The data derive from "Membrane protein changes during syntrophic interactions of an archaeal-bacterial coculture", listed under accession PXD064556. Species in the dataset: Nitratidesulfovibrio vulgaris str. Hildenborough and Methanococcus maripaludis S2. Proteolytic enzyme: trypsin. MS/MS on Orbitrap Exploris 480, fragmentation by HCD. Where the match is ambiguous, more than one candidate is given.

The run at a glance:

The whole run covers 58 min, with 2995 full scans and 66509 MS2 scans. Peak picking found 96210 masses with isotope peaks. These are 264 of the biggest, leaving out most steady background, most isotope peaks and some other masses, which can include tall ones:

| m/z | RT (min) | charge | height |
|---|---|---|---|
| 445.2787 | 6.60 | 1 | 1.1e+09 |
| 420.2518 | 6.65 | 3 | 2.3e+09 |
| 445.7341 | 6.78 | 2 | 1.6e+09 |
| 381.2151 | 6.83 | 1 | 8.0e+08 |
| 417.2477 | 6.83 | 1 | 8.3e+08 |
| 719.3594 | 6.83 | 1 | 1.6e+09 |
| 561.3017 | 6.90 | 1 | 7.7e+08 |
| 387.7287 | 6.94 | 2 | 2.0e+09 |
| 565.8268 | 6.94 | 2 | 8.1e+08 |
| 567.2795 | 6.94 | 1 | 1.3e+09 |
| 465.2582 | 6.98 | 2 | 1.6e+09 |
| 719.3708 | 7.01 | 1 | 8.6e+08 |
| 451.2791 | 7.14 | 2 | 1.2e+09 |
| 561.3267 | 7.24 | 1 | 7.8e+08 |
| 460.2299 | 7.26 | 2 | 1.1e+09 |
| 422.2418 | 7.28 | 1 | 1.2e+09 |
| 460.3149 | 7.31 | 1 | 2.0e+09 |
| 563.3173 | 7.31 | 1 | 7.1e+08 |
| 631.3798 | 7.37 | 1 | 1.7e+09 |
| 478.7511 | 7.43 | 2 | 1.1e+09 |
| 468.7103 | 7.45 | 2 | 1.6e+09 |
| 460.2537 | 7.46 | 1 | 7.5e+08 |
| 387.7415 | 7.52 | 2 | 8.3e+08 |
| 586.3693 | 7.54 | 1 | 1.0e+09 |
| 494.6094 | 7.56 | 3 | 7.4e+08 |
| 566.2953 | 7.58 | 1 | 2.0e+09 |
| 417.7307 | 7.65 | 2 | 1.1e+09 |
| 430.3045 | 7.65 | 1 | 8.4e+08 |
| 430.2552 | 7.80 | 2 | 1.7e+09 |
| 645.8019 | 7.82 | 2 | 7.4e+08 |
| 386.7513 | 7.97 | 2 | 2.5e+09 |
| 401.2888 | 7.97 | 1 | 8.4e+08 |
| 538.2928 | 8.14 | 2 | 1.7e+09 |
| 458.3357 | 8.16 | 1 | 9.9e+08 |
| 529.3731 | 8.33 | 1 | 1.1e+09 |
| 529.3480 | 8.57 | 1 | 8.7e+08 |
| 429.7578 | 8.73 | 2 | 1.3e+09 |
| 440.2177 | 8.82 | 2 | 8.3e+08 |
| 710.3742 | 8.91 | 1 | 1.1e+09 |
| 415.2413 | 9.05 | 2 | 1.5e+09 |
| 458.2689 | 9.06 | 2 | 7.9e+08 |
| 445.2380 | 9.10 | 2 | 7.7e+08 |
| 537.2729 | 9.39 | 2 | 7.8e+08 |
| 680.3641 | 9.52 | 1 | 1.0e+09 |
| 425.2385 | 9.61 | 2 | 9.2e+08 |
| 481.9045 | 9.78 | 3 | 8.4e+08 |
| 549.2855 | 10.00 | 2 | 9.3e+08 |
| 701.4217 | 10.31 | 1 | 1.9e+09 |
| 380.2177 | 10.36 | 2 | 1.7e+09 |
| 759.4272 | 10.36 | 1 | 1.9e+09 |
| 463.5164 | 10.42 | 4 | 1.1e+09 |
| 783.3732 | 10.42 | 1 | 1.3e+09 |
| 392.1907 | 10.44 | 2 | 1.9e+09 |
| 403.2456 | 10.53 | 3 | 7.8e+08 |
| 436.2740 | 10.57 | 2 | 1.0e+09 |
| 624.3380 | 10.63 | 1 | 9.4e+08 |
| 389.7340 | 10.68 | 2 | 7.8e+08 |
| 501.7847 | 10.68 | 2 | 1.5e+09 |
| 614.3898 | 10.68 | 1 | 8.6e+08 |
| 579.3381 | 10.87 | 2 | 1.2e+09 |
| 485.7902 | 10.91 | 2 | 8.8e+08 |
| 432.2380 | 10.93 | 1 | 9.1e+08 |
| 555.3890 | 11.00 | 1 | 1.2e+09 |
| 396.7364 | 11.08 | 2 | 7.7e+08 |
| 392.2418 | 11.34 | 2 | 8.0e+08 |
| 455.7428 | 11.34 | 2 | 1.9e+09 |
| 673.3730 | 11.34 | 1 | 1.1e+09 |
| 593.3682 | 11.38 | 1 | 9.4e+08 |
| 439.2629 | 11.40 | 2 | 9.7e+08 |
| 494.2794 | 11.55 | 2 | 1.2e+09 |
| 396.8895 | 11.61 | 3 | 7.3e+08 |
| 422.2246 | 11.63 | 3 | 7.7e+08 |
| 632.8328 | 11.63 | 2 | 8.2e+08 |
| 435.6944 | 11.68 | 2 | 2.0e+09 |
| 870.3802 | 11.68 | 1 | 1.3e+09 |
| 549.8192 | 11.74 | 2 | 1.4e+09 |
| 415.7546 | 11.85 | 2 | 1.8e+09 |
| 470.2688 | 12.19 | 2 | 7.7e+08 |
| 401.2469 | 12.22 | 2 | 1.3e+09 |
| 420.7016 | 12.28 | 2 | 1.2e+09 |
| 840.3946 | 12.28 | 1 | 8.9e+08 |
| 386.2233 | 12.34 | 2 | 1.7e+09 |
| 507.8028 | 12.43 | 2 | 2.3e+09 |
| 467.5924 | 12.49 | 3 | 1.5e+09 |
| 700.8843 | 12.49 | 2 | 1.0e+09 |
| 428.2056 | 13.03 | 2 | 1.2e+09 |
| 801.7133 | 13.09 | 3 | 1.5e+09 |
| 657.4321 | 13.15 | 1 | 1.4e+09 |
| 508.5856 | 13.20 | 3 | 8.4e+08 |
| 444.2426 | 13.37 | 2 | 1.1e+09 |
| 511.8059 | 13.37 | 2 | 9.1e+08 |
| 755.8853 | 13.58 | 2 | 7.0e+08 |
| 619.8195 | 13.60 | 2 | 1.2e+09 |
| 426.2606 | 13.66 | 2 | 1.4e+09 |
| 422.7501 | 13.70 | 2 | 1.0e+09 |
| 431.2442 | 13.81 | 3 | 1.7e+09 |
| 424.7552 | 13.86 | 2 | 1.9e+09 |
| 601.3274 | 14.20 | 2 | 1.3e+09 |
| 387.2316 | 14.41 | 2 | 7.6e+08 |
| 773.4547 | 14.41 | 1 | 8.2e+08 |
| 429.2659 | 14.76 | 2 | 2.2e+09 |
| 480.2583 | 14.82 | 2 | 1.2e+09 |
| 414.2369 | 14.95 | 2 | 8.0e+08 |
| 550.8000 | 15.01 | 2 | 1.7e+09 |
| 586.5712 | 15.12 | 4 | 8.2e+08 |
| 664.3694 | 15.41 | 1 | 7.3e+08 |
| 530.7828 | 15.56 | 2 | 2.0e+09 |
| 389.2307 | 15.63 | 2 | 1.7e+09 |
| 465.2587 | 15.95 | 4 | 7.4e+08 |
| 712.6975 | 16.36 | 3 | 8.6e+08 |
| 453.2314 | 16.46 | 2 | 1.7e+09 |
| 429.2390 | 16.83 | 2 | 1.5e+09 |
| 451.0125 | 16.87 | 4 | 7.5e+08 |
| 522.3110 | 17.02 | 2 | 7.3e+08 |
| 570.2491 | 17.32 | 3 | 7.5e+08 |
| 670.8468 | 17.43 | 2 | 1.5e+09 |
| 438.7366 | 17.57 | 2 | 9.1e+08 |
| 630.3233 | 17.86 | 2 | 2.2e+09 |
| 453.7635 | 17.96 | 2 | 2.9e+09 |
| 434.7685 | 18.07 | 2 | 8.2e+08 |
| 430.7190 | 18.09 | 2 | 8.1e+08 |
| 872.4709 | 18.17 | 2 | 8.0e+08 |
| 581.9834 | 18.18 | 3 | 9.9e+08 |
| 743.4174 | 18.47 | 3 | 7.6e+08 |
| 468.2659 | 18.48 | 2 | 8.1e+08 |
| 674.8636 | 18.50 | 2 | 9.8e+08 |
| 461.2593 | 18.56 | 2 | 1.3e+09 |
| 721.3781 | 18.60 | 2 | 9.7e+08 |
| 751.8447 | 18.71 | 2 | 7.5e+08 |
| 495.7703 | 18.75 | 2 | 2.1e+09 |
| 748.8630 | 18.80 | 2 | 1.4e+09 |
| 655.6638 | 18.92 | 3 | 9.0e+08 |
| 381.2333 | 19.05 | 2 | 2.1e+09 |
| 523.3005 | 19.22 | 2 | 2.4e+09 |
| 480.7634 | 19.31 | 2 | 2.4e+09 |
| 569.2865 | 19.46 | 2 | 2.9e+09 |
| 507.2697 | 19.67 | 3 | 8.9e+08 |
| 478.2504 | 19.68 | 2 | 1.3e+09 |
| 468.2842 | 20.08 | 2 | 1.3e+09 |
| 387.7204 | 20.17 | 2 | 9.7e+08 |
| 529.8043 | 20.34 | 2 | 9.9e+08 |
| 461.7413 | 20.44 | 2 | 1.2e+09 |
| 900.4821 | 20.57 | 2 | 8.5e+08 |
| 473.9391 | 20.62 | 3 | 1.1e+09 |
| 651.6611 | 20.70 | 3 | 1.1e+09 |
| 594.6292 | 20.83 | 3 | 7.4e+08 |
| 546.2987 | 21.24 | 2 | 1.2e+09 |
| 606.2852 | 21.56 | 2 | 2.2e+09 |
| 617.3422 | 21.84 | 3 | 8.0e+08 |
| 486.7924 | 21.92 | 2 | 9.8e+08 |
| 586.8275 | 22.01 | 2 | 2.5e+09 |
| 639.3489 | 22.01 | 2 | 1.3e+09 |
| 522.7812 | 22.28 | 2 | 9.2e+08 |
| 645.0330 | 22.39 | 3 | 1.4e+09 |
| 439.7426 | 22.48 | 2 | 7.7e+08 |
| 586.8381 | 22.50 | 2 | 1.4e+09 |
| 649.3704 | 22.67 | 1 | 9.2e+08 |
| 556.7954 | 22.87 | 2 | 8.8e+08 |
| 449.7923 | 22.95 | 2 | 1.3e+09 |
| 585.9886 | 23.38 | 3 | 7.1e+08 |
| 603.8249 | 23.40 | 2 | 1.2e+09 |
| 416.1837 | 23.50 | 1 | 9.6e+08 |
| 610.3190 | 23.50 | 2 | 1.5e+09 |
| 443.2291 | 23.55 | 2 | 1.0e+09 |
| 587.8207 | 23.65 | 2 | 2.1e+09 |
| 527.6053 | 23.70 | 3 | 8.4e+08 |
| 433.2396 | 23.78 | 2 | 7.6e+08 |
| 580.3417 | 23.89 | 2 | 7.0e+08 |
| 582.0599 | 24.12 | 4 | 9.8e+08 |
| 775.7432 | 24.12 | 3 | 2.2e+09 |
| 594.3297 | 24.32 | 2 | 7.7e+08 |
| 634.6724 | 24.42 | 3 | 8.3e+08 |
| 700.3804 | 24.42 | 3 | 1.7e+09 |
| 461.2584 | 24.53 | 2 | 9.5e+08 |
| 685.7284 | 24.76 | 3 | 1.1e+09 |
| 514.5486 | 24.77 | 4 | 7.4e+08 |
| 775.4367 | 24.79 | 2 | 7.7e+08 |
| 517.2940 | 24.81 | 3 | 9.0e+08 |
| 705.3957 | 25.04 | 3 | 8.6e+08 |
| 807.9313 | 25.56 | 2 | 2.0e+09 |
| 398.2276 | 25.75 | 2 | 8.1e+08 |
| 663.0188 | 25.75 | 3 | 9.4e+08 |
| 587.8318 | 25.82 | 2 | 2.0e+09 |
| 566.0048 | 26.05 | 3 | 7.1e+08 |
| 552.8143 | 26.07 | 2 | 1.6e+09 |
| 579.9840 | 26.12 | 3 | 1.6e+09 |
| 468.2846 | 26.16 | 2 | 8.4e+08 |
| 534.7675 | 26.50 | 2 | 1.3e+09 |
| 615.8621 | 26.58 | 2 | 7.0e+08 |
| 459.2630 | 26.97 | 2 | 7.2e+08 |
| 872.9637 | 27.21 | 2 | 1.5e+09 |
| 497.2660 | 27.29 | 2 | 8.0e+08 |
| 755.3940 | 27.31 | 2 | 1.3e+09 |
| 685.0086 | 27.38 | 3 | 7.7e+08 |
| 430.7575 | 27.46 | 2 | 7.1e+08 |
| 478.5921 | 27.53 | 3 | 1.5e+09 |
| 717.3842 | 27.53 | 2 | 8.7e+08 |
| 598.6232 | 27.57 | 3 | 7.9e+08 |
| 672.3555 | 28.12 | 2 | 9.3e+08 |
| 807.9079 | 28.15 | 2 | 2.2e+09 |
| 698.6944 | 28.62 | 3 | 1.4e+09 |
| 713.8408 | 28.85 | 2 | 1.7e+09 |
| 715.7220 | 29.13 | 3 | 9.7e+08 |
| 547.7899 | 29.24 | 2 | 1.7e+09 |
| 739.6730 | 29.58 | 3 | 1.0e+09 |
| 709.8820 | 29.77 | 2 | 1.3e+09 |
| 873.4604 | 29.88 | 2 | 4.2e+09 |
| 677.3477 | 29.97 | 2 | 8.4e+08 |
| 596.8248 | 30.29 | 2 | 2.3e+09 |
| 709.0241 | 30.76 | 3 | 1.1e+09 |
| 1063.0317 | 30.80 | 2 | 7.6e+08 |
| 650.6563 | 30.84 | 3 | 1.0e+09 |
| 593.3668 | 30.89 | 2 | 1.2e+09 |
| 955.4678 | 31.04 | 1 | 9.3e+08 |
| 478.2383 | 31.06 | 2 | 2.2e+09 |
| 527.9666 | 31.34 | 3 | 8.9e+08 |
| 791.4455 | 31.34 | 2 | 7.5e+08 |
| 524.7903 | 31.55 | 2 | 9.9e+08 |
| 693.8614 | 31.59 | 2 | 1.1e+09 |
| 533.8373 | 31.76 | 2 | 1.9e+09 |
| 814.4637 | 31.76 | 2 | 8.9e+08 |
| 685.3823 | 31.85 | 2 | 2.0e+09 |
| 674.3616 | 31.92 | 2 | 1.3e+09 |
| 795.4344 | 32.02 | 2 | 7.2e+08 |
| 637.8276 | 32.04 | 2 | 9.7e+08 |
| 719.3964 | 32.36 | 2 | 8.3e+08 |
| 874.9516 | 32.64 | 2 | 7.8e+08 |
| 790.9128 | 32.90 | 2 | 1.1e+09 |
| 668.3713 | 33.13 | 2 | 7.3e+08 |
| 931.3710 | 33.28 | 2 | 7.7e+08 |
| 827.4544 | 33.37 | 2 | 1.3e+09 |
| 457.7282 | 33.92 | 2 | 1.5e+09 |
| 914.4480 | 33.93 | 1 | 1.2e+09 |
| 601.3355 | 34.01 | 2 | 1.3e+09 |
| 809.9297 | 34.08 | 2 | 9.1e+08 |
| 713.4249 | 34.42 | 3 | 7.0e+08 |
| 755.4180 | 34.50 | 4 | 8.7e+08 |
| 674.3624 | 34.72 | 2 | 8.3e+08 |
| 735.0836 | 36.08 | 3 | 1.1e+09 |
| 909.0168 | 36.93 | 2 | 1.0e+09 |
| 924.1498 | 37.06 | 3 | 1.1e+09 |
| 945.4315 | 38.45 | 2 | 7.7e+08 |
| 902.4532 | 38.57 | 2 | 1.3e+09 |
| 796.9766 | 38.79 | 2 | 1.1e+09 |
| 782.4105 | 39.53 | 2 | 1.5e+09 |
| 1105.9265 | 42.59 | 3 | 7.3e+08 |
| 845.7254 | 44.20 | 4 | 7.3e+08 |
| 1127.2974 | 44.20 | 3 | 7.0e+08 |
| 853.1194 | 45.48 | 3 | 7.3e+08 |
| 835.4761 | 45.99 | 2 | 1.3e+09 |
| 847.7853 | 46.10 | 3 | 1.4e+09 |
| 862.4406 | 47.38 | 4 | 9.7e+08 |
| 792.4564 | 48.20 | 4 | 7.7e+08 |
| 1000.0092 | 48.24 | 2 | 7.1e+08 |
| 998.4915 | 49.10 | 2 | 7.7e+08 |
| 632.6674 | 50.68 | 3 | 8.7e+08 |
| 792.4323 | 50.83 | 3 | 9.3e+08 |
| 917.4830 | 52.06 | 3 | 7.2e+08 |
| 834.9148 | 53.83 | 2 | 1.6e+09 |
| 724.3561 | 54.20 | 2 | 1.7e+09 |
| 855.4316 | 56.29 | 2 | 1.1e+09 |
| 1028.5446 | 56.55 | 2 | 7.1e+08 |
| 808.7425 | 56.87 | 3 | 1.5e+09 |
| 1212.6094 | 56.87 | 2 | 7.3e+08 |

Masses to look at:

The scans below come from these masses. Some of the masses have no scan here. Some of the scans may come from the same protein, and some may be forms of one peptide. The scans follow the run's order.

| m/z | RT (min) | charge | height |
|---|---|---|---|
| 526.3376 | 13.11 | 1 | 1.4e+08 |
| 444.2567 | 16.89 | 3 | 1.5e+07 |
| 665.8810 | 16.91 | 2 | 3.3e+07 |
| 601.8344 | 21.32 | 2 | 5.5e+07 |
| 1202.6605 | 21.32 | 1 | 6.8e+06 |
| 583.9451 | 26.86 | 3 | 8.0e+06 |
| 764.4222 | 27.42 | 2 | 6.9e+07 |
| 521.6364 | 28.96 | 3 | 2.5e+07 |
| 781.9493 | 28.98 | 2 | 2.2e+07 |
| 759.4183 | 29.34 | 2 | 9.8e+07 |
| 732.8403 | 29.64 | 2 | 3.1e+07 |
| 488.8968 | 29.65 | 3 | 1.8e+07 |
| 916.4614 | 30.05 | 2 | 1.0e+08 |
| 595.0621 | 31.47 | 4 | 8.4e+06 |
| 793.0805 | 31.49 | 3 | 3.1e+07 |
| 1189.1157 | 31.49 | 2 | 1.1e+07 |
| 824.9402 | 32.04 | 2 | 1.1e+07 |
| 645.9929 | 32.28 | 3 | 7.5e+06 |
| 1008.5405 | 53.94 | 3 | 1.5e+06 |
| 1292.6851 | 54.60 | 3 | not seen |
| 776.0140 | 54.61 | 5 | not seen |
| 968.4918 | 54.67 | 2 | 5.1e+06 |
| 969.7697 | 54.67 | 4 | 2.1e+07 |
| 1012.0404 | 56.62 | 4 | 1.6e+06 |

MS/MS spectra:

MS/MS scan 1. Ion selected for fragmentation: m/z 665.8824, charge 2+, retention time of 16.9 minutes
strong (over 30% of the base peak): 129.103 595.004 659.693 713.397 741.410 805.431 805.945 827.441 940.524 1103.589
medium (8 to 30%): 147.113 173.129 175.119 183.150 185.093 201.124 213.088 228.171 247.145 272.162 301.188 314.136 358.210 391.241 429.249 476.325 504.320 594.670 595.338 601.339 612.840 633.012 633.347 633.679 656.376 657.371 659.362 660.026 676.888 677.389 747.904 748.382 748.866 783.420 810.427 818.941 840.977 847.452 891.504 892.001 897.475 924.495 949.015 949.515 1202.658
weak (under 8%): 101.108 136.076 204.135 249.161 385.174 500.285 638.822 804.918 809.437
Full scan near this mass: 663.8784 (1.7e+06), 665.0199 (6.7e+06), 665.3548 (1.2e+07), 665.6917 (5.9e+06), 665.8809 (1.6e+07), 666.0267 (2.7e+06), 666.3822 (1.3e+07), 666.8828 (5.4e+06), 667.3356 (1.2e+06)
Interpreted peaks:
* 175.12 = y1
* 656.38 = y6
* 713.40 = y7
* 827.44 = y8
* 940.52 = y9
* 1103.59 = y10
* 1202.66 = y11
* 228.17 = b2
* 504.32 = b4
* 809.44 = y8-H2O
* 601.34 = b5-NH3
* 101.11 = a1
* 476.33 = a4
* 657.37 = parent-NH3++
* 136.08 = immonium Y
Top candidate: KVYINGPVGVER - 0.99
From: Small ribosomal subunit protein eS19 (rps19e, Q6M0W2, Methanococcus maripaludis)

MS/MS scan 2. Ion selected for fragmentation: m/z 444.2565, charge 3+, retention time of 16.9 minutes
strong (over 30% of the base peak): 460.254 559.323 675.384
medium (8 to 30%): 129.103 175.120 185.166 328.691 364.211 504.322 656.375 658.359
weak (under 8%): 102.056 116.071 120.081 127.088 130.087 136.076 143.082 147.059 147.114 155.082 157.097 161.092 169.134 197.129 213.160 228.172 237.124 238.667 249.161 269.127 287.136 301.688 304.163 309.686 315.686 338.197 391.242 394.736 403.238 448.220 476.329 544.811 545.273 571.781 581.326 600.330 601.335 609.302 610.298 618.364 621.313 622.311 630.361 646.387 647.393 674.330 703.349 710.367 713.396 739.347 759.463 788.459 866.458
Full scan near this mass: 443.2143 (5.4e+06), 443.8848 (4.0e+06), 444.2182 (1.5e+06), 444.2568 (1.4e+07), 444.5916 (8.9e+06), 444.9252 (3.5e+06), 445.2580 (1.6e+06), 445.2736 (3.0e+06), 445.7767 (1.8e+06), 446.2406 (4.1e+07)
Same neutral mass as scan 1, at another charge and at about the same time. Recurring here: that scan's b2, b4, y1, y6 and y7.
Interpreted peaks:
* 175.12 = y1
* 304.16 = y2
* 460.25 = y4
* 559.32 = y5
* 656.38 = y6
* 328.69 = y6++
* 713.40 = y7
* 228.17 = b2
* 504.32 = b4
* 618.36 = b5
* 309.69 = b5++
* 675.38 = b6
* 338.20 = b6++
* 287.14 = y2-NH3
* 601.34 = b5-NH3
* 658.36 = b6-NH3
* 476.33 = a4
* 647.39 = a6
* 127.09 = internal GP-CO
* 129.10 = internal VG-CO
* 155.08 = internal GP
* 157.10 = internal VG
* 169.13 = internal PV-CO
* 197.13 = internal PV
* 269.13 = internal NGP
* 448.22 = internal YING
* 102.06 = immonium E
* 136.08 = immonium Y
Top candidate: KVYINGPVGVER - 0.99
From: Small ribosomal subunit protein eS19 (rps19e, Q6M0W2, Methanococcus maripaludis)

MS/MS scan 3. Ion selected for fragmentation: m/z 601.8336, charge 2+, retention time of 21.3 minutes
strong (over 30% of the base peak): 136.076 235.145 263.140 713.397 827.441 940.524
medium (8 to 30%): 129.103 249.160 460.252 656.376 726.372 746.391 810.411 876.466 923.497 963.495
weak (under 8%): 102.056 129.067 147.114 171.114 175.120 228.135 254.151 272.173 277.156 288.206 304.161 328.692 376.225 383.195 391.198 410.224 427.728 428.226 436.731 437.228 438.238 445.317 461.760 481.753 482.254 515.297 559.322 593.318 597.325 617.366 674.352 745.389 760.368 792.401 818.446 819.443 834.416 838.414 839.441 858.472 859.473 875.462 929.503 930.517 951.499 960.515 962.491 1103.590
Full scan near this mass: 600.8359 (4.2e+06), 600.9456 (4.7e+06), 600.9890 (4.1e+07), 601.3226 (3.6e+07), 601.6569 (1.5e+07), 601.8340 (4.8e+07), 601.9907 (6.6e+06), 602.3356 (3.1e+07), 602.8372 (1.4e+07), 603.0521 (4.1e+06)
Relative to scan 2, the neutral mass is about 128.10 Da lighter. Shared peaks include that scan's y1, y2, y4, y5, y6, y6++ and y7. Shifted by that mass: scan 2's b4 to 376.23 (b3 here).
Interpreted peaks:
* 175.12 = y1
* 304.16 = y2
* 460.25 = y4
* 559.32 = y5
* 656.38 = y6
* 328.69 = y6++
* 713.40 = y7
* 827.44 = y8
* 940.52 = y9
* 1103.59 = y10
* 263.14 = b2
* 376.23 = b3
* 810.41 = y8-NH3
* 923.50 = y9-NH3
* 461.76 = y9-H2O++
* 235.15 = a2
* 593.32 = parent-NH3++
* 228.14 = internal IN
* 249.16 = internal YI-CO
* 254.15 = internal GPV
* 277.16 = internal YI
* 391.20 = internal YIN
* 102.06 = immonium E
* 136.08 = immonium Y
Top candidate: VYINGPVGVER - 0.99
From: Small ribosomal subunit protein eS19 (rps19e, Q6M0W2, Methanococcus maripaludis)

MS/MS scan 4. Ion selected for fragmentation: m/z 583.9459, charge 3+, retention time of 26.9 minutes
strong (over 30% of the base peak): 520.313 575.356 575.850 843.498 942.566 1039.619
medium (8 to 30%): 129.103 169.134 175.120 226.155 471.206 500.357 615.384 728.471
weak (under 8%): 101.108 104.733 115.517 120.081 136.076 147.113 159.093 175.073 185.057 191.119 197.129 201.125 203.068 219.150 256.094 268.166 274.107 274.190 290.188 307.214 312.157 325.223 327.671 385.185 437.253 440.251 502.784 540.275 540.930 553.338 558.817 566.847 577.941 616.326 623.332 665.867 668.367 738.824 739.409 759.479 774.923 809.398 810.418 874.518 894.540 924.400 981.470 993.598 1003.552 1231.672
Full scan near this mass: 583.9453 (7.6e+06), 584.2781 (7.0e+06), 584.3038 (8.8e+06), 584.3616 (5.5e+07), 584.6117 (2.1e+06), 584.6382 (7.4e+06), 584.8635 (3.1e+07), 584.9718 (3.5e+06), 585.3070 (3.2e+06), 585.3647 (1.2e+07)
Interpreted peaks:
* 175.12 = y1
* 274.19 = y2
* 437.25 = y3
* 623.33 = y4
* 981.47 = y7
* 540.93 = y12+++
* 327.67 = b5++
* 385.19 = b6++
* 471.21 = b8++
* 738.82 = b11++
* 577.94 = parent-H2O+++
* 136.08 = immonium Y
* 159.09 = immonium W
Top candidate: ERRPDDGDWWYVR - 0.90
From: Small ribosomal subunit protein eS19 (rps19e, Q6M0W2, Methanococcus maripaludis)
Probably co-isolated: KPVDIDILVR [z=2] - b2 226.16, b3 325.22, b4 440.25, y4 500.36, b5 553.34, y5 615.38, b6 668.37, y6 728.47, y7 843.50, b8 894.54, y8 942.57, b9 993.60, y9 1039.62

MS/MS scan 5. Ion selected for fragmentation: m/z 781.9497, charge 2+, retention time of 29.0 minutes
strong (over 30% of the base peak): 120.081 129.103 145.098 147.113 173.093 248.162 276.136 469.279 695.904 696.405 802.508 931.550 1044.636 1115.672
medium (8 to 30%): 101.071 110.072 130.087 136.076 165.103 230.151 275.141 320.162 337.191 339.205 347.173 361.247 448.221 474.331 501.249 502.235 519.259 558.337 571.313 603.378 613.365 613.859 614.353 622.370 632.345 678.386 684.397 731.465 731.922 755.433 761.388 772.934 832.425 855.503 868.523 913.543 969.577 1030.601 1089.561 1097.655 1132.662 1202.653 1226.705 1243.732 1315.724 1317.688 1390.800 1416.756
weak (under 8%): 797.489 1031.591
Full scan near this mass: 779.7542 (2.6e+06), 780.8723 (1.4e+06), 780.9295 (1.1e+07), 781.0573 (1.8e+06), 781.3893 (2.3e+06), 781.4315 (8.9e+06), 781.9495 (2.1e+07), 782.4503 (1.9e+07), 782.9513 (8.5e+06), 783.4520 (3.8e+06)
Interpreted peaks:
* 147.11 = y1
* 248.16 = y2
* 361.25 = y3
* 474.33 = y4
* 603.38 = y5
* 731.47 = y6
* 802.51 = y7
* 931.55 = y8
* 1044.64 = y9
* 1115.67 = y10
* 558.34 = y10++
* 1243.73 = y11
* 622.37 = y11++
* 1390.80 = y12
* 695.90 = y12++
* 173.09 = b2
* 320.16 = b3
* 448.22 = b4
* 519.26 = b5
* 632.35 = b6
* 761.39 = b7
* 832.43 = b8
* 1089.56 = b10
* 1202.65 = b11
* 1315.72 = b12
* 129.10 = y1-H2O
* 130.09 = y1-NH3
* 230.15 = y2-H2O
* 913.54 = y8-H2O
* 1097.66 = y10-H2O
* 1226.71 = y11-NH3
* 613.37 = y11-H2O++
* 613.86 = y11-NH3++
* 501.25 = b5-H2O
* 502.24 = b5-NH3
* 145.10 = a2
* 772.93 = parent-H2O++
* 276.14 = internal FQ
* 347.17 = internal AFQ
* 101.07 = immonium Q
* 120.08 = immonium F
* 696.41 = y12++ M+1
Top candidate: TAFQALEAKELLTK - 0.99
From: Small ribosomal subunit protein eS19 (rps19e, Q6M0W2, Methanococcus maripaludis)

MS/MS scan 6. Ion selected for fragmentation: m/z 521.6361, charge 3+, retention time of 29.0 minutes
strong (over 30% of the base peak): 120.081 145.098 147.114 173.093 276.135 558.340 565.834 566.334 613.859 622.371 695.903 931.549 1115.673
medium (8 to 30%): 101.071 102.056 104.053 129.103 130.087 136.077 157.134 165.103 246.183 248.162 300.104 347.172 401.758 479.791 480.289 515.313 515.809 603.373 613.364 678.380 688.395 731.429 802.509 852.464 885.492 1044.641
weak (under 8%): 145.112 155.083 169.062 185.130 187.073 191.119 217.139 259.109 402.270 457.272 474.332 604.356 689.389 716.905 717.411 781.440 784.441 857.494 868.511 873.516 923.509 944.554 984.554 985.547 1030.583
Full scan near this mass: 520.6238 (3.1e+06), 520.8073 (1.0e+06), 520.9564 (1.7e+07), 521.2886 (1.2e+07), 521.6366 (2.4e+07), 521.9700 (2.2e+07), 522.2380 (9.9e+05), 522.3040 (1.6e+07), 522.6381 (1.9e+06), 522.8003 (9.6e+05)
The same neutral mass as scan 5, at another charge and at about the same time. Recurring here: that scan's y5, y7, y8, y9, y10, y10++, y11++ and y12++.
Interpreted peaks:
* 147.11 = y1
* 248.16 = y2
* 474.33 = y4
* 603.37 = y5
* 802.51 = y7
* 401.76 = y7++
* 931.55 = y8
* 1044.64 = y9
* 1115.67 = y10
* 558.34 = y10++
* 622.37 = y11++
* 695.90 = y12++
* 731.43 = y13++
* 173.09 = b2
* 129.10 = y1-H2O
* 130.09 = y1-NH3
* 457.27 = y8-H2O++
* 613.36 = y11-H2O++
* 613.86 = y11-NH3++
* 155.08 = b2-H2O
* 145.10 = a2
* 157.13 = internal AL-CO
* 185.13 = internal AL
* 276.14 = internal FQ
* 347.17 = internal AFQ
* 101.07 = immonium Q
* 102.06 = immonium E
* 120.08 = immonium F
Top candidate: TAFQALEAKELLTK - 0.99
From: Small ribosomal subunit protein eS19 (rps19e, Q6M0W2, Methanococcus maripaludis)

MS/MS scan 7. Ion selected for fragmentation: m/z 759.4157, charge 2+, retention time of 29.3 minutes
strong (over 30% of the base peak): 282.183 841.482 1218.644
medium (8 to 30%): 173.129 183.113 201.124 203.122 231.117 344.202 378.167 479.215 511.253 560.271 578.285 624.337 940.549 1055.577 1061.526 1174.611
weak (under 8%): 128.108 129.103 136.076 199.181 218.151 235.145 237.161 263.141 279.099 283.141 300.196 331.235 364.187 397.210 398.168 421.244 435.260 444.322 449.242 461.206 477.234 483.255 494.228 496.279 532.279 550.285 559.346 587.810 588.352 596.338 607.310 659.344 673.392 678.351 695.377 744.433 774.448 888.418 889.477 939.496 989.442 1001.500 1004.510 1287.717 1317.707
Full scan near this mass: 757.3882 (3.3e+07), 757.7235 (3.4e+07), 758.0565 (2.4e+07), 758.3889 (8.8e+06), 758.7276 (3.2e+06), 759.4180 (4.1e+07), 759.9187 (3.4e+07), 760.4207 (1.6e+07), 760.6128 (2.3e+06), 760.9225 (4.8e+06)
Interpreted peaks:
* 218.15 = y2
* 331.24 = y3
* 444.32 = y4
* 559.35 = y5
* 673.39 = y6
* 744.43 = y7
* 841.48 = y8
* 421.24 = y8++
* 940.55 = y9
* 1055.58 = y10
* 1218.64 = y11
* 1317.71 = y12
* 201.12 = b2
* 300.20 = b3
* 578.29 = b5
* 129.10 = y1-H2O
* 183.11 = b2-H2O
* 282.18 = b3-H2O
* 560.27 = b5-H2O
* 173.13 = a2
* 235.15 = internal VY-CO
* 263.14 = internal VY
* 279.10 = internal YD
* 283.14 = internal PAN
* 364.19 = internal TVY
* 378.17 = internal VYD
* 398.17 = internal PAND
* 477.23 = internal VYDV
* 479.22 = internal TVYD
* 511.25 = internal PANDL
* 624.34 = internal PANDLI
* 136.08 = immonium Y
Top candidate: VTVYDVPANDLIAK - 0.99
From: Small ribosomal subunit protein eS19 (rps19e, Q6M0W2, Methanococcus maripaludis)

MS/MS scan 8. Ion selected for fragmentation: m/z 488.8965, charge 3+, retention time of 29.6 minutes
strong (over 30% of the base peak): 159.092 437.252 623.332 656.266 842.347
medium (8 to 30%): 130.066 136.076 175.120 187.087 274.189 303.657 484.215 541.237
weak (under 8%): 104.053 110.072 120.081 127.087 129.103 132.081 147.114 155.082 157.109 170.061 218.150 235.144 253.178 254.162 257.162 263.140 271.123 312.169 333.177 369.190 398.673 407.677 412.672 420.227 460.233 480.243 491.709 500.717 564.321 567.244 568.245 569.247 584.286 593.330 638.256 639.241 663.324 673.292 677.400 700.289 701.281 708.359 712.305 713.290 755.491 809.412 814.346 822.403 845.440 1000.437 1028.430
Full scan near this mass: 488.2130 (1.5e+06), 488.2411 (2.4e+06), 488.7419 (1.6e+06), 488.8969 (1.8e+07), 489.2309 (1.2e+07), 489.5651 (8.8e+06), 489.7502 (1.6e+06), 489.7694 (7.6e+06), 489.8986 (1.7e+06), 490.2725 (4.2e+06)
Against scan 4, this peptide measures about 285.15 Da lighter. Shared peaks include scan 4's y1, y2, y3 and y4.
Interpreted peaks:
* 175.12 = y1
* 274.19 = y2
* 437.25 = y3
* 623.33 = y4
* 312.17 = y4++
* 809.41 = y5
* 254.16 = b2
* 369.19 = b3
* 484.22 = b4
* 541.24 = b5
* 271.12 = b5++
* 656.27 = b6
* 842.35 = b7
* 1028.43 = b8
* 157.11 = y1-H2O
* 257.16 = y2-NH3
* 420.23 = y3-NH3
* 303.66 = y4-NH3++
* 638.26 = b6-H2O
* 639.24 = b6-NH3
* 412.67 = b7-H2O++
* 814.35 = a7
* 1000.44 = a8
* 235.14 = internal YV-CO
* 263.14 = internal YV
* 136.08 = immonium Y
* 159.09 = immonium W
Top candidate: RPDDGDWWYVR - 0.99
From: Small ribosomal subunit protein eS19 (rps19e, Q6M0W2, Methanococcus maripaludis)

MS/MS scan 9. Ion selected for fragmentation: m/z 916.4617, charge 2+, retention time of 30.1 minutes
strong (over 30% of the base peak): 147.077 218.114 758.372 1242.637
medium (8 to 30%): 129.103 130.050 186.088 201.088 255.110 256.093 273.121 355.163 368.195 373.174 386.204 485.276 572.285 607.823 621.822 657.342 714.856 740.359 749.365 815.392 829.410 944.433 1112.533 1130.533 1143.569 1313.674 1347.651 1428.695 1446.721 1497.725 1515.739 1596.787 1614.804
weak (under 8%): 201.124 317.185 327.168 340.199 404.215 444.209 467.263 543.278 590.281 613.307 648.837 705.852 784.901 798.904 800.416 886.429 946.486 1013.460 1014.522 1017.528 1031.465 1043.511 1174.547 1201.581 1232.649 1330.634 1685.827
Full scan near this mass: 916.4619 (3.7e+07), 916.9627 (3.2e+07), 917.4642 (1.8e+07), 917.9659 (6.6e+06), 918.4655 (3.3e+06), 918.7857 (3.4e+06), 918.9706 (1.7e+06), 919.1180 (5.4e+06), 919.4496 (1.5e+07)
Interpreted peaks:
* 147.08 = y1
* 218.11 = y2
* 317.19 = y3
* 404.22 = y4
* 590.28 = y6
* 946.49 = y9
* 1017.53 = y10
* 1347.65 = y13
* 1446.72 = y14
* 186.09 = b2
* 273.12 = b3
* 386.20 = b4
* 485.28 = b5
* 815.39 = b8
* 886.43 = b9
* 1014.52 = b10
* 1143.57 = b11
* 572.29 = b11++
* 1242.64 = b12
* 621.82 = b12++
* 1313.67 = b13
* 657.34 = b13++
* 1428.70 = b14
* 714.86 = b14++
* 1515.74 = b15
* 758.37 = b15++
* 1614.80 = b16
* 1685.83 = b17
* 130.05 = y1-NH3
* 201.09 = y2-NH3
* 255.11 = b3-H2O
* 256.09 = b3-NH3
* 368.20 = b4-H2O
* 467.26 = b5-H2O
* 613.31 = b12-NH3++
* 705.85 = b14-H2O++
* 1497.73 = b15-H2O
* 749.37 = b15-H2O++
* 1596.79 = b16-H2O
* 798.90 = b16-H2O++
* 201.12 = internal SL
* 373.17 = internal VADS
Top candidate: GQSLVDNTAKEVADSVAQ - 0.99
From: Small ribosomal subunit protein eS19 (rps19e, Q6M0W2, Methanococcus maripaludis)

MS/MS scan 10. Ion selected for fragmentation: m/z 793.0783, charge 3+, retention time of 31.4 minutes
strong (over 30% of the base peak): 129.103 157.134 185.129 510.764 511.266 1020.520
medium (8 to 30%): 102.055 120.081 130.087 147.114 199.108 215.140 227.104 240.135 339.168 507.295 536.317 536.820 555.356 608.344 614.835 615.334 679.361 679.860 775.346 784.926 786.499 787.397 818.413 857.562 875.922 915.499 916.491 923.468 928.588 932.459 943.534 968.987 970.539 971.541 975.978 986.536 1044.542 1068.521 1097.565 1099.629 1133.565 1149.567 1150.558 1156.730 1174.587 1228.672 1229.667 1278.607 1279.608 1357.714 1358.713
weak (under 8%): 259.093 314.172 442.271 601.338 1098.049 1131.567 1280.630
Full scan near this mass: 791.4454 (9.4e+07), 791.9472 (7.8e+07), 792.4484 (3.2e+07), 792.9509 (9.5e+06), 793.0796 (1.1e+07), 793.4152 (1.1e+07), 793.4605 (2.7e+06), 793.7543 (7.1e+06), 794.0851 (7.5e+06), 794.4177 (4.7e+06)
Interpreted peaks:
* 147.11 = y1
* 507.30 = y4
* 608.34 = y5
* 923.47 = y7
* 1020.52 = y8
* 510.76 = y8++
* 1149.57 = y9
* 1278.61 = y10
* 185.13 = b2
* 314.17 = b3
* 442.27 = b4
* 555.36 = b5
* 943.53 = b8
* 1099.63 = b10
* 1228.67 = b11
* 614.84 = b11++
* 1357.71 = b12
* 679.36 = b12++
* 129.10 = y1-H2O
* 130.09 = y1-NH3
* 157.13 = a2
* 787.40 = parent-NH3+++
* 199.11 = internal EP-CO
* 227.10 = internal EP
* 259.09 = internal EE
* 775.35 = internal PEWTNF
* 102.06 = immonium E
* 120.08 = immonium F
* 511.27 = y8++ M+1
* 615.33 = b11++ M+1
* 679.86 = b12++ M+1
* 1229.67 = b11 M+1
* 1279.61 = y10 M+1
* 1358.71 = b12 M+1
Top candidate: LAEKLKEMGVEEPEWTNFVK - 0.99
From: Small ribosomal subunit protein eS19 (rps19e, Q6M0W2, Methanococcus maripaludis)

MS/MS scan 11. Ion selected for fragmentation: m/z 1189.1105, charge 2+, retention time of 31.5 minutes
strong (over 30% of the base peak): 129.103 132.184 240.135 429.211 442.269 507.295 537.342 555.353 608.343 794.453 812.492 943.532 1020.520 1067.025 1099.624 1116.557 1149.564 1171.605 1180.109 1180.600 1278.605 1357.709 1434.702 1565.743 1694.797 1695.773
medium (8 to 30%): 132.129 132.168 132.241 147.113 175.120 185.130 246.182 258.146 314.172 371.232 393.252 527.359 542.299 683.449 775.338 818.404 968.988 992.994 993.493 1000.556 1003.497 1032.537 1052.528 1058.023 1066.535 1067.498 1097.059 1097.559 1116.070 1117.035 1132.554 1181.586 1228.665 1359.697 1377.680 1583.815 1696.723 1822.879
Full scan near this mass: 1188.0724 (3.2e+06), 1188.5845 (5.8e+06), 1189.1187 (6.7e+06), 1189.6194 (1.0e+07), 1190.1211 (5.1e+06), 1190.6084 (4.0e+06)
Same neutral mass as scan 10, at another charge and at about the same time. Shared peaks include scan 10's b11, b12, y1, y4, y5, y8, y9 and y10.
Interpreted peaks:
* 147.11 = y1
* 246.18 = y2
* 393.25 = y3
* 507.30 = y4
* 608.34 = y5
* 1020.52 = y8
* 1149.56 = y9
* 1278.61 = y10
* 1377.68 = y11
* 1434.70 = y12
* 1565.74 = y13
* 1694.80 = y14
* 1822.88 = y15
* 1032.54 = y17++
* 1097.06 = y18++
* 185.13 = b2
* 314.17 = b3
* 442.27 = b4
* 555.35 = b5
* 683.45 = b6
* 812.49 = b7
* 943.53 = b8
* 1000.56 = b9
* 1099.62 = b10
* 1228.67 = b11
* 1357.71 = b12
* 1583.82 = b14
* 992.99 = b17++
* 1066.54 = b18++
* 1116.07 = b19++
* 129.10 = y1-H2O
* 1003.50 = y8-NH3
* 537.34 = b5-H2O
* 1058.02 = b18-NH3++
* 527.36 = a5
* 1180.11 = parent-H2O++
* 1180.60 = parent-NH3++
* 240.14 = internal EK-H2O
* 258.15 = internal EK
* 371.23 = internal EKL
* 993.49 = b17++ M+1
* 1097.56 = y18++ M+1
Top candidate: LAEKLKEMGVEEPEWTNFVK - 0.99
From: Small ribosomal subunit protein eS19 (rps19e, Q6M0W2, Methanococcus maripaludis)

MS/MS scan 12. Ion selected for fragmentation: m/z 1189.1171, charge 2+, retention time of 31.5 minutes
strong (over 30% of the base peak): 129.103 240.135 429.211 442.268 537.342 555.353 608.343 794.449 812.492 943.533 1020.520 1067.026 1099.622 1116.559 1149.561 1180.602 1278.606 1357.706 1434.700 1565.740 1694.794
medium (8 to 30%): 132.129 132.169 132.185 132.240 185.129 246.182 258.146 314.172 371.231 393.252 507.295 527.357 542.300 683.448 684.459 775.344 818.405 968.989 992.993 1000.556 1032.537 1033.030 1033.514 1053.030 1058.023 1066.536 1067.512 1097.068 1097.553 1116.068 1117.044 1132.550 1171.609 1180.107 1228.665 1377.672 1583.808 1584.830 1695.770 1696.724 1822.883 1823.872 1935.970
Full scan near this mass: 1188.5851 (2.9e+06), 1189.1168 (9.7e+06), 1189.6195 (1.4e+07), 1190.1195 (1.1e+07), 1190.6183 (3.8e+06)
Same neutral mass as scan 10, in a different charge state and at about the same time. Shared peaks include scan 10's b10, b11, b12, y4, y5, y8, y9 and y10.
Interpreted peaks:
* 246.18 = y2
* 393.25 = y3
* 507.30 = y4
* 608.34 = y5
* 1020.52 = y8
* 1149.56 = y9
* 1278.61 = y10
* 1377.67 = y11
* 1434.70 = y12
* 1565.74 = y13
* 1694.79 = y14
* 1822.88 = y15
* 1935.97 = y16
* 1032.54 = y17++
* 185.13 = b2
* 314.17 = b3
* 442.27 = b4
* 555.35 = b5
* 683.45 = b6
* 812.49 = b7
* 943.53 = b8
* 1000.56 = b9
* 1099.62 = b10
* 1228.67 = b11
* 1357.71 = b12
* 1583.81 = b14
* 992.99 = b17++
* 1066.54 = b18++
* 1116.07 = b19++
* 129.10 = y1-H2O
* 537.34 = b5-H2O
* 1058.02 = b18-NH3++
* 527.36 = a5
* 1180.11 = parent-H2O++
* 1180.60 = parent-NH3++
* 240.14 = internal EK-H2O
* 258.15 = internal EK
* 371.23 = internal EKL
* 775.34 = internal PEWTNF
* 1823.87 = y15 M+1
Top candidate: LAEKLKEMGVEEPEWTNFVK - 0.99
From: Small ribosomal subunit protein eS19 (rps19e, Q6M0W2, Methanococcus maripaludis)

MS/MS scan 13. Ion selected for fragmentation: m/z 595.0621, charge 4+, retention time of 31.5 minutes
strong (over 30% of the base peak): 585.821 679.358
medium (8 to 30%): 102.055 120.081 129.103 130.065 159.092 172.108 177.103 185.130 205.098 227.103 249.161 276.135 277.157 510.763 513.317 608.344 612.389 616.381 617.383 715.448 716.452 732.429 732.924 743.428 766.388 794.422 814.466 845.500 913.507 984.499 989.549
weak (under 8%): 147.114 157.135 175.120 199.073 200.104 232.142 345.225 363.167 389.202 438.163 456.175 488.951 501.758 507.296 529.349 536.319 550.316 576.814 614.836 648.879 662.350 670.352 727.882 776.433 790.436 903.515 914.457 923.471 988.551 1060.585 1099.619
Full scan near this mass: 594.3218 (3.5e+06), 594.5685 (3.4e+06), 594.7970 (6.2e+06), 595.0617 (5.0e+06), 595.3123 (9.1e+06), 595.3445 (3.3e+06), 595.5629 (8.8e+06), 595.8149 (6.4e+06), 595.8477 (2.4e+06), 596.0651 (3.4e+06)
Same neutral mass as scan 12, in a different charge state and at about the same time. The peaks in common include scan 12's b2, b10, y4 and y5.
Interpreted peaks:
* 147.11 = y1
* 507.30 = y4
* 608.34 = y5
* 794.42 = y6
* 923.47 = y7
* 510.76 = y8++
* 185.13 = b2
* 1099.62 = b10
* 550.32 = b10++
* 614.84 = b11++
* 679.36 = b12++
* 727.88 = b13++
* 129.10 = y1-H2O
* 389.20 = y6-NH3++
* 501.76 = y8-H2O++
* 670.35 = b12-H2O++
* 157.14 = a2
* 363.17 = internal TNF
* 102.06 = immonium E
* 120.08 = immonium F
* 159.09 = immonium W
Top candidate: LAEKLKEMGVEEPEWTNFVK - 0.90
From: Small ribosomal subunit protein eS19 (rps19e, Q6M0W2, Methanococcus maripaludis)

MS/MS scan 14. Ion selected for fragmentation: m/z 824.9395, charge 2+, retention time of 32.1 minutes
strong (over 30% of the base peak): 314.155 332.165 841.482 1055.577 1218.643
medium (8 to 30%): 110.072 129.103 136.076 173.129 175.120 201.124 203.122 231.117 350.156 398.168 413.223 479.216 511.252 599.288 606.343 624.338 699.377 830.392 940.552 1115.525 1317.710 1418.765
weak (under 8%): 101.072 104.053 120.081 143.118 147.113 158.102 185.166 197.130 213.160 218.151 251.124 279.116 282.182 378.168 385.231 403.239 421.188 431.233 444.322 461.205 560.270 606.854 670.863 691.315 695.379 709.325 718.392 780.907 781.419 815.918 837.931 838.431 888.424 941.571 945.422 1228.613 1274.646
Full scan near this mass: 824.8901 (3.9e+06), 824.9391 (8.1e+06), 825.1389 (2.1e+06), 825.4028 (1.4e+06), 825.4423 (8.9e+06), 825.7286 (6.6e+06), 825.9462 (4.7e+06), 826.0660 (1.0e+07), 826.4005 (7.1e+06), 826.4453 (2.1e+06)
Compared with scan 7, this peptide measures about 131.05 Da heavier. The peaks in common include that scan's y2, y4, y8, y9, y10, y11 and y12. Moved by the same mass: scan 7's b2 to 332.17 (b3 here), b3 to 431.23 (b4 here), b5 to 709.33 (b6 here).
Interpreted peaks:
* 147.11 = y1
* 218.15 = y2
* 444.32 = y4
* 841.48 = y8
* 940.55 = y9
* 1055.58 = y10
* 1218.64 = y11
* 1317.71 = y12
* 1418.77 = y13
* 231.12 = b2
* 332.17 = b3
* 431.23 = b4
* 709.33 = b6
* 129.10 = y1-H2O
* 201.12 = y2-NH3
* 314.16 = b3-H2O
* 413.22 = b4-H2O
* 691.32 = b6-H2O
* 203.12 = a2
* 403.24 = a4
* 197.13 = internal VP
* 378.17 = internal VYD
* 398.17 = internal PAND
* 479.22 = internal TVYD
* 511.25 = internal PANDL
* 624.34 = internal PANDLI
* 104.05 = immonium M
* 136.08 = immonium Y
Top candidate: MVTVYDVPANDLIAK - 0.99
From: Small ribosomal subunit protein eS19 (rps19e, Q6M0W2, Methanococcus maripaludis)

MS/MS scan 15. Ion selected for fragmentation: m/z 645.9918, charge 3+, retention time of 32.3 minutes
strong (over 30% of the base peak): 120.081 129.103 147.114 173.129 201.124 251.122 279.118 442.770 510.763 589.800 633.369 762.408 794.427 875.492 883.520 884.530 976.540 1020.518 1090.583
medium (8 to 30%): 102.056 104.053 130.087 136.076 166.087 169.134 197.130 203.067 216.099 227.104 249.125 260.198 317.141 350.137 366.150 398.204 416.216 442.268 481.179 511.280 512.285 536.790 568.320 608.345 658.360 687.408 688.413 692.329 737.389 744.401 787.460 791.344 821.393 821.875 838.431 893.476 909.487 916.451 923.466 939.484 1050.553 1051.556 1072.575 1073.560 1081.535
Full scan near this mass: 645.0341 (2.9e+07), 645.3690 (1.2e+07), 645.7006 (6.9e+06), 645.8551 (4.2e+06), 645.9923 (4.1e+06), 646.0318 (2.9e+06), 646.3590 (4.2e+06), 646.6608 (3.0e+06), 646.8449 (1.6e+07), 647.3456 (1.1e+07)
Against scan 11, this peptide measures about 441.25 Da lighter. Shared peaks include scan 11's y1, y5 and y8. Moved by the same mass: scan 11's b10 to 658.36 (b6 here), b12 to 916.45 (b8 here).
Interpreted peaks:
* 147.11 = y1
* 197.13 = y3++
* 608.35 = y5
* 794.43 = y6
* 923.47 = y7
* 1020.52 = y8
* 510.76 = y8++
* 658.36 = b6
* 916.45 = b8
* 129.10 = y1-H2O
* 130.09 = y1-NH3
* 102.06 = immonium E
* 104.05 = immonium M
* 120.08 = immonium F
Top candidate: LKEMGVEEPEWTNFVK - 0.90
From: Small ribosomal subunit protein eS19 (rps19e, Q6M0W2, Methanococcus maripaludis)

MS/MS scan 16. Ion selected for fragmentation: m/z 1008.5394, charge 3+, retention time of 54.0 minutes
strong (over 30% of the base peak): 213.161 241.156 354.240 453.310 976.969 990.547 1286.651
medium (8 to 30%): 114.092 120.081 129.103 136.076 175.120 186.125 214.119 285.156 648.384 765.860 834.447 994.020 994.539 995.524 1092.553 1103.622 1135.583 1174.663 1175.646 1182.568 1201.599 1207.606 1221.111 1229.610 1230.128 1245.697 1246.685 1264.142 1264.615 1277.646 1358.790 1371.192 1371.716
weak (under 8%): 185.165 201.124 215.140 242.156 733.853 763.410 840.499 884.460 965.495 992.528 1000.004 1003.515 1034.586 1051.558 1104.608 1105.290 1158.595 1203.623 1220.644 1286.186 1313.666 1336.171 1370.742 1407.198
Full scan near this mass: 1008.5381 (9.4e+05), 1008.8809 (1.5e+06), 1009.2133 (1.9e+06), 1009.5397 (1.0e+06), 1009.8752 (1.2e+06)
Interpreted peaks: -
Top candidate: unknown

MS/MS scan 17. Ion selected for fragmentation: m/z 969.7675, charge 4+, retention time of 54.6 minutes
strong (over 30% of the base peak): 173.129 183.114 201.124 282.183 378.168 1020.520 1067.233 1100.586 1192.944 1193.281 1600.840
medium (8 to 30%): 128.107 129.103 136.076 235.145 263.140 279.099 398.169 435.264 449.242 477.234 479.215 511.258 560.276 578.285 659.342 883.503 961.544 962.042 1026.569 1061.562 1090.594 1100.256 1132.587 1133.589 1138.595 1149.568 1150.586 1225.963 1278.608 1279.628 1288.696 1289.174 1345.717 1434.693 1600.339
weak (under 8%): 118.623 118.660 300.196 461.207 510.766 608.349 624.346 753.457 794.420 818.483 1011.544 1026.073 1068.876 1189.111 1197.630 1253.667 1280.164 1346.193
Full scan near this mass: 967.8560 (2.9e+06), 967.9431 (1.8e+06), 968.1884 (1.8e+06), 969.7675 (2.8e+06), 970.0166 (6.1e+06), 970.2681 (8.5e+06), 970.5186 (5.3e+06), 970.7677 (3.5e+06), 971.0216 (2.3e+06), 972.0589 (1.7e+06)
Compared with scan 12, this peptide measures about 1498.82 Da heavier. The peaks in common include scan 12's y5, y8, y9, y10 and y12.
Interpreted peaks:
* 608.35 = y5
* 794.42 = y6
* 1020.52 = y8
* 510.77 = y8++
* 1149.57 = y9
* 1278.61 = y10
* 1434.69 = y12
* 1132.59 = y19++
* 1189.11 = y20++
* 1288.70 = y22++
* 1600.34 = y28++
* 1067.23 = y28+++
* 1100.26 = y29+++
* 1138.60 = y30+++
* 1192.94 = y31+++
* 1225.96 = y32+++
* 201.12 = b2
* 300.20 = b3
* 578.29 = b5
* 129.10 = y1-H2O
* 1280.16 = y22-NH3++
* 183.11 = b2-H2O
* 282.18 = b3-H2O
* 560.28 = b5-H2O
* 659.34 = b6-H2O
* 962.04 = b18-H2O++
* 173.13 = a2
* 235.15 = internal VY-CO
* 263.14 = internal VY
* 279.10 = internal YD
* 378.17 = internal VYD
* 398.17 = internal PAND
* 477.23 = internal VYDV
* 479.22 = internal TVYD
* 136.08 = immonium Y
* 1100.59 = y29+++ M+1
* 1193.28 = y31+++ M+1
* 1600.84 = y28++ M+1
Top candidate: VTVYDVPANDLIAKLAEKLKEMGVEEPEWTNFVK - 0.90
From: Small ribosomal subunit protein eS19 (rps19e, Q6M0W2, Methanococcus maripaludis)

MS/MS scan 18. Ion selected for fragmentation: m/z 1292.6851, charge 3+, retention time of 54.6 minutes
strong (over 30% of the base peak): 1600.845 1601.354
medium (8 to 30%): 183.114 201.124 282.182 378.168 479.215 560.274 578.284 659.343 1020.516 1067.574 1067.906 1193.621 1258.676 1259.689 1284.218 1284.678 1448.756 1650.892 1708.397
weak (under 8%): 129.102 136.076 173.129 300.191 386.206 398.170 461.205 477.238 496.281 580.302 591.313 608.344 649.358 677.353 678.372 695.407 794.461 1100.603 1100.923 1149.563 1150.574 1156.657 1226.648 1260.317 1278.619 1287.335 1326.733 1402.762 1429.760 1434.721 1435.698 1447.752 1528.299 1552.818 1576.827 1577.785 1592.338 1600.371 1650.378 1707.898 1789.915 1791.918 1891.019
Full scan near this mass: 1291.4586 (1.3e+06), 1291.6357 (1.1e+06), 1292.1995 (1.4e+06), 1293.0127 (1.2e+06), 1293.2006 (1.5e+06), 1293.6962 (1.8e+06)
Same neutral mass as scan 17, in a different charge state and at about the same time. The peaks in common include scan 17's b2, b3, b5, y5, y8, y9 and y10.
Interpreted peaks:
* 608.34 = y5
* 1020.52 = y8
* 1149.56 = y9
* 1278.62 = y10
* 201.12 = b2
* 300.19 = b3
* 578.28 = b5
* 677.35 = b6
* 129.10 = y1-H2O
* 591.31 = y5-NH3
* 183.11 = b2-H2O
* 282.18 = b3-H2O
* 560.27 = b5-H2O
* 659.34 = b6-H2O
* 173.13 = a2
* 649.36 = a6
* 378.17 = internal VYD
* 398.17 = internal PAND
* 477.24 = internal VYDV
* 479.22 = internal TVYD
* 136.08 = immonium Y
* 1150.57 = y9 M+1
Top candidate: VTVYDVPANDLIAKLAEKLKEMGVEEPEWTNFVK - 0.60; or anything else - 0.40
From: Small ribosomal subunit protein eS19 (rps19e, Q6M0W2, Methanococcus maripaludis), if the peptide is right

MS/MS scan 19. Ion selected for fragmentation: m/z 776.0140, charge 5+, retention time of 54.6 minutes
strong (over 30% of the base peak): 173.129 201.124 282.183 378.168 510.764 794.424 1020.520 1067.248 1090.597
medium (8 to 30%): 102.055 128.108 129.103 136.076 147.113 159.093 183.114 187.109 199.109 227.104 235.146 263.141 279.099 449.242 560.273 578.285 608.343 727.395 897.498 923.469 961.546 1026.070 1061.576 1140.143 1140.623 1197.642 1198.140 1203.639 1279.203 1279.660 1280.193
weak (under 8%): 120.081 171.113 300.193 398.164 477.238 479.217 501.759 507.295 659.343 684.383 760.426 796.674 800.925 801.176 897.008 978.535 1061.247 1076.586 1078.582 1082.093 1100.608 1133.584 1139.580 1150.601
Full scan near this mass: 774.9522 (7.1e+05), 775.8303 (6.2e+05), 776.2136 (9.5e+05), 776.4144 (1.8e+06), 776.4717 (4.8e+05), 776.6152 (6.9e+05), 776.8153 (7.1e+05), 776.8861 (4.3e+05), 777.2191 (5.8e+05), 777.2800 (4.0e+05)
Same neutral mass as scan 17, in a different charge state and at about the same time. The peaks in common include that scan's b2, b3, b5, y5, y6, y8 and y8++.
Interpreted peaks:
* 147.11 = y1
* 507.30 = y4
* 608.34 = y5
* 794.42 = y6
* 923.47 = y7
* 1020.52 = y8
* 510.76 = y8++
* 201.12 = b2
* 300.19 = b3
* 578.29 = b5
* 129.10 = y1-H2O
* 501.76 = y8-H2O++
* 183.11 = b2-H2O
* 282.18 = b3-H2O
* 560.27 = b5-H2O
* 659.34 = b6-H2O
* 173.13 = a2
* 199.11 = internal EP-CO
* 227.10 = internal EP
* 235.15 = internal VY-CO
* 263.14 = internal VY
* 279.10 = internal YD
* 378.17 = internal VYD
* 477.24 = internal VYDV
* 479.22 = internal TVYD
* 102.06 = immonium E
* 120.08 = immonium F
* 136.08 = immonium Y
* 159.09 = immonium W
Top candidate: VTVYDVPANDLIAKLAEKLKEMGVEEPEWTNFVK - 0.90
From: Small ribosomal subunit protein eS19 (rps19e, Q6M0W2, Methanococcus maripaludis)

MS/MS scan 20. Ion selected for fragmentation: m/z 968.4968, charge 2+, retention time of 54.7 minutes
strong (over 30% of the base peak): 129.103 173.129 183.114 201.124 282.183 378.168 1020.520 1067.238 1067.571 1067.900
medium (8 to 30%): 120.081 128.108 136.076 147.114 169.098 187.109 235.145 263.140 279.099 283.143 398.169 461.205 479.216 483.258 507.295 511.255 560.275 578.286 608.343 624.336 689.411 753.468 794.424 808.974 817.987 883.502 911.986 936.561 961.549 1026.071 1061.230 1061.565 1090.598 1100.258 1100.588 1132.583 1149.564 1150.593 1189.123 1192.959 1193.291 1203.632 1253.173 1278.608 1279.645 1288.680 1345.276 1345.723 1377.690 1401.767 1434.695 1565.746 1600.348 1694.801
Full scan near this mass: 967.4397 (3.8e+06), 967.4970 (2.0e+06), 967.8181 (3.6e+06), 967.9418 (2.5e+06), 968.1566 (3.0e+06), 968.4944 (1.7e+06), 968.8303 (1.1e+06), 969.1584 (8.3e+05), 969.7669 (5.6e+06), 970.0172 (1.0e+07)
Same neutral mass as scan 15, at another charge, but 22 min later. Recurring here: scan 15's y1, y5, y6 and y8.
Interpreted peaks:
* 147.11 = y1
* 507.30 = y4
* 608.34 = y5
* 794.42 = y6
* 1020.52 = y8
* 1149.56 = y9
* 1278.61 = y10
* 1434.70 = y12
* 1565.75 = y13
* 129.10 = y1-H2O
* 120.08 = immonium F
Top candidate: LKEMGVEEPEWTNFVK - 0.90
From: Small ribosomal subunit protein eS19 (rps19e, Q6M0W2, Methanococcus maripaludis)

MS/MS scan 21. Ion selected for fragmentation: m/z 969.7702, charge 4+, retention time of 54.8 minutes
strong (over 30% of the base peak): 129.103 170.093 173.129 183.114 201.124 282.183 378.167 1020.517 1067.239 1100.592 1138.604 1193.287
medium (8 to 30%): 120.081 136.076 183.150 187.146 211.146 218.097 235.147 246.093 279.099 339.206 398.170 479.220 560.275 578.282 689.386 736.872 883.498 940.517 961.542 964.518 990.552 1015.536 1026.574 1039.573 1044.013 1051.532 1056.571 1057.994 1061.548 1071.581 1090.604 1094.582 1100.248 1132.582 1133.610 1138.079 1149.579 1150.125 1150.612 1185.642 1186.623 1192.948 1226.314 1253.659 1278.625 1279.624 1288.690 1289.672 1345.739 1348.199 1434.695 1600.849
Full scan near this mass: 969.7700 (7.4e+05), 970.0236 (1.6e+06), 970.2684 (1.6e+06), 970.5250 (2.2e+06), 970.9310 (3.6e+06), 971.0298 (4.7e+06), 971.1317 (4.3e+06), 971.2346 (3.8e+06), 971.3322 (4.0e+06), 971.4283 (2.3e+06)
The same precursor as scan 17 and at about the same time. Recurring here: that scan's y10, y12, y19++, y22++, y28+++, y29+++, y30+++ and y31+++.
Interpreted peaks:
* 1020.52 = y8
* 1149.58 = y9
* 1278.63 = y10
* 1434.70 = y12
* 1132.58 = y19++
* 1288.69 = y22++
* 1067.24 = y28+++
* 1100.25 = y29+++
* 1138.60 = y30+++
* 1192.95 = y31+++
* 201.12 = b2
* 578.28 = b5
* 129.10 = y1-H2O
* 183.11 = b2-H2O
* 282.18 = b3-H2O
* 560.28 = b5-H2O
* 173.13 = a2
* 378.17 = internal VYD
* 398.17 = internal PAND
* 479.22 = internal TVYD
* 120.08 = immonium F
* 136.08 = immonium Y
* 1100.59 = y29+++ M+1
* 1193.29 = y31+++ M+1
* 1279.62 = y10 M+1
Top candidate: VTVYDVPANDLIAKLAEKLKEMGVEEPEWTNFVK - 0.90
From: Small ribosomal subunit protein eS19 (rps19e, Q6M0W2, Methanococcus maripaludis)

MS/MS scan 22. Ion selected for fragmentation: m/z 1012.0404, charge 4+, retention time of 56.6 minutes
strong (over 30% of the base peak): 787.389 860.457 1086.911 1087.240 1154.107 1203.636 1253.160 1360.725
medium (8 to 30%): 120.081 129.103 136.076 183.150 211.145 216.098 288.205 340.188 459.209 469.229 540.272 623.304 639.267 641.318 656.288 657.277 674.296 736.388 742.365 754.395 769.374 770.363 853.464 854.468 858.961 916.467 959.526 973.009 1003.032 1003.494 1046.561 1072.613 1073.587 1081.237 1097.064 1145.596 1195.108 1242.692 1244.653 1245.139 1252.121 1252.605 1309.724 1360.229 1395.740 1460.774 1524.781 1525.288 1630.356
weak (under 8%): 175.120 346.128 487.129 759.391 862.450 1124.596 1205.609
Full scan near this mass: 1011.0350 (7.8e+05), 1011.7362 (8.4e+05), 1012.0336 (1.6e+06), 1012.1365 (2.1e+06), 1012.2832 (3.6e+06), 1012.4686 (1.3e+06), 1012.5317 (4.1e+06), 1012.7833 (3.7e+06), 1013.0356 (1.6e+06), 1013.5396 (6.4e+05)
Interpreted peaks: -
Top candidate: unidentified

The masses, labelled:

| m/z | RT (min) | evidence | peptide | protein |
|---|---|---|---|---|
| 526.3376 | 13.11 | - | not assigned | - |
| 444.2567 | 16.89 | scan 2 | KVYINGPVGVER | rps19e |
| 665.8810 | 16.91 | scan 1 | KVYINGPVGVER | rps19e |
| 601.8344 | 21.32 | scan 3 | VYINGPVGVER | rps19e |
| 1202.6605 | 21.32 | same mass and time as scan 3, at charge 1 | VYINGPVGVER | rps19e |
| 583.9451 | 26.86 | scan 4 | ERRPDDGDWWYVR | rps19e |
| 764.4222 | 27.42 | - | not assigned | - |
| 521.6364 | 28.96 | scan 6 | TAFQALEAKELLTK | rps19e |
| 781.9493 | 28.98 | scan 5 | TAFQALEAKELLTK | rps19e |
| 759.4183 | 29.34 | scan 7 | VTVYDVPANDLIAK | rps19e |
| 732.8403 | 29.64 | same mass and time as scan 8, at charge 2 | RPDDGDWWYVR | rps19e |
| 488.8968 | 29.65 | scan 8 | RPDDGDWWYVR | rps19e |
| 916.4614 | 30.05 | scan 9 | GQSLVDNTAKEVADSVAQ | rps19e |
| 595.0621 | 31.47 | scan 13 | LAEKLKEMGVEEPEWTNFVK | rps19e |
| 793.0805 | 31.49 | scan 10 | LAEKLKEMGVEEPEWTNFVK | rps19e |
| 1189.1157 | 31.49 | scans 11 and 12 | LAEKLKEMGVEEPEWTNFVK | rps19e |
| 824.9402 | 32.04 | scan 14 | MVTVYDVPANDLIAK | rps19e |
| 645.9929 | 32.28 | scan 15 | LKEMGVEEPEWTNFVK | rps19e |
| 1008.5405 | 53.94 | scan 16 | not assigned | - |
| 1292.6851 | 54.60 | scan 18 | VTVYDVPANDLIAKLAEKLKEMGVEEPEWTNFVK (uncertain) | rps19e, if the peptide is right |
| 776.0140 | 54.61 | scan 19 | VTVYDVPANDLIAKLAEKLKEMGVEEPEWTNFVK | rps19e |
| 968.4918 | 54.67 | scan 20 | LKEMGVEEPEWTNFVK | rps19e |
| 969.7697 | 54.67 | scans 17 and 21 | VTVYDVPANDLIAKLAEKLKEMGVEEPEWTNFVK | rps19e |
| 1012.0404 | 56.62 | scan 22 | not assigned | - |

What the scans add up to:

- Scans 1, 2, 3, 4, 5, 6, 7, 8, 9, 10, 11, 12, 13, 14, 15, 17, 19, 20 and 21: 11 peptides of Small ribosomal subunit protein eS19 (rps19e, Q6M0W2, Methanococcus maripaludis). These scans cover residues 1-35, 41-53, 60-71, 99-112 and 124-141 of its 141 residues. Scan 18 may belong here too.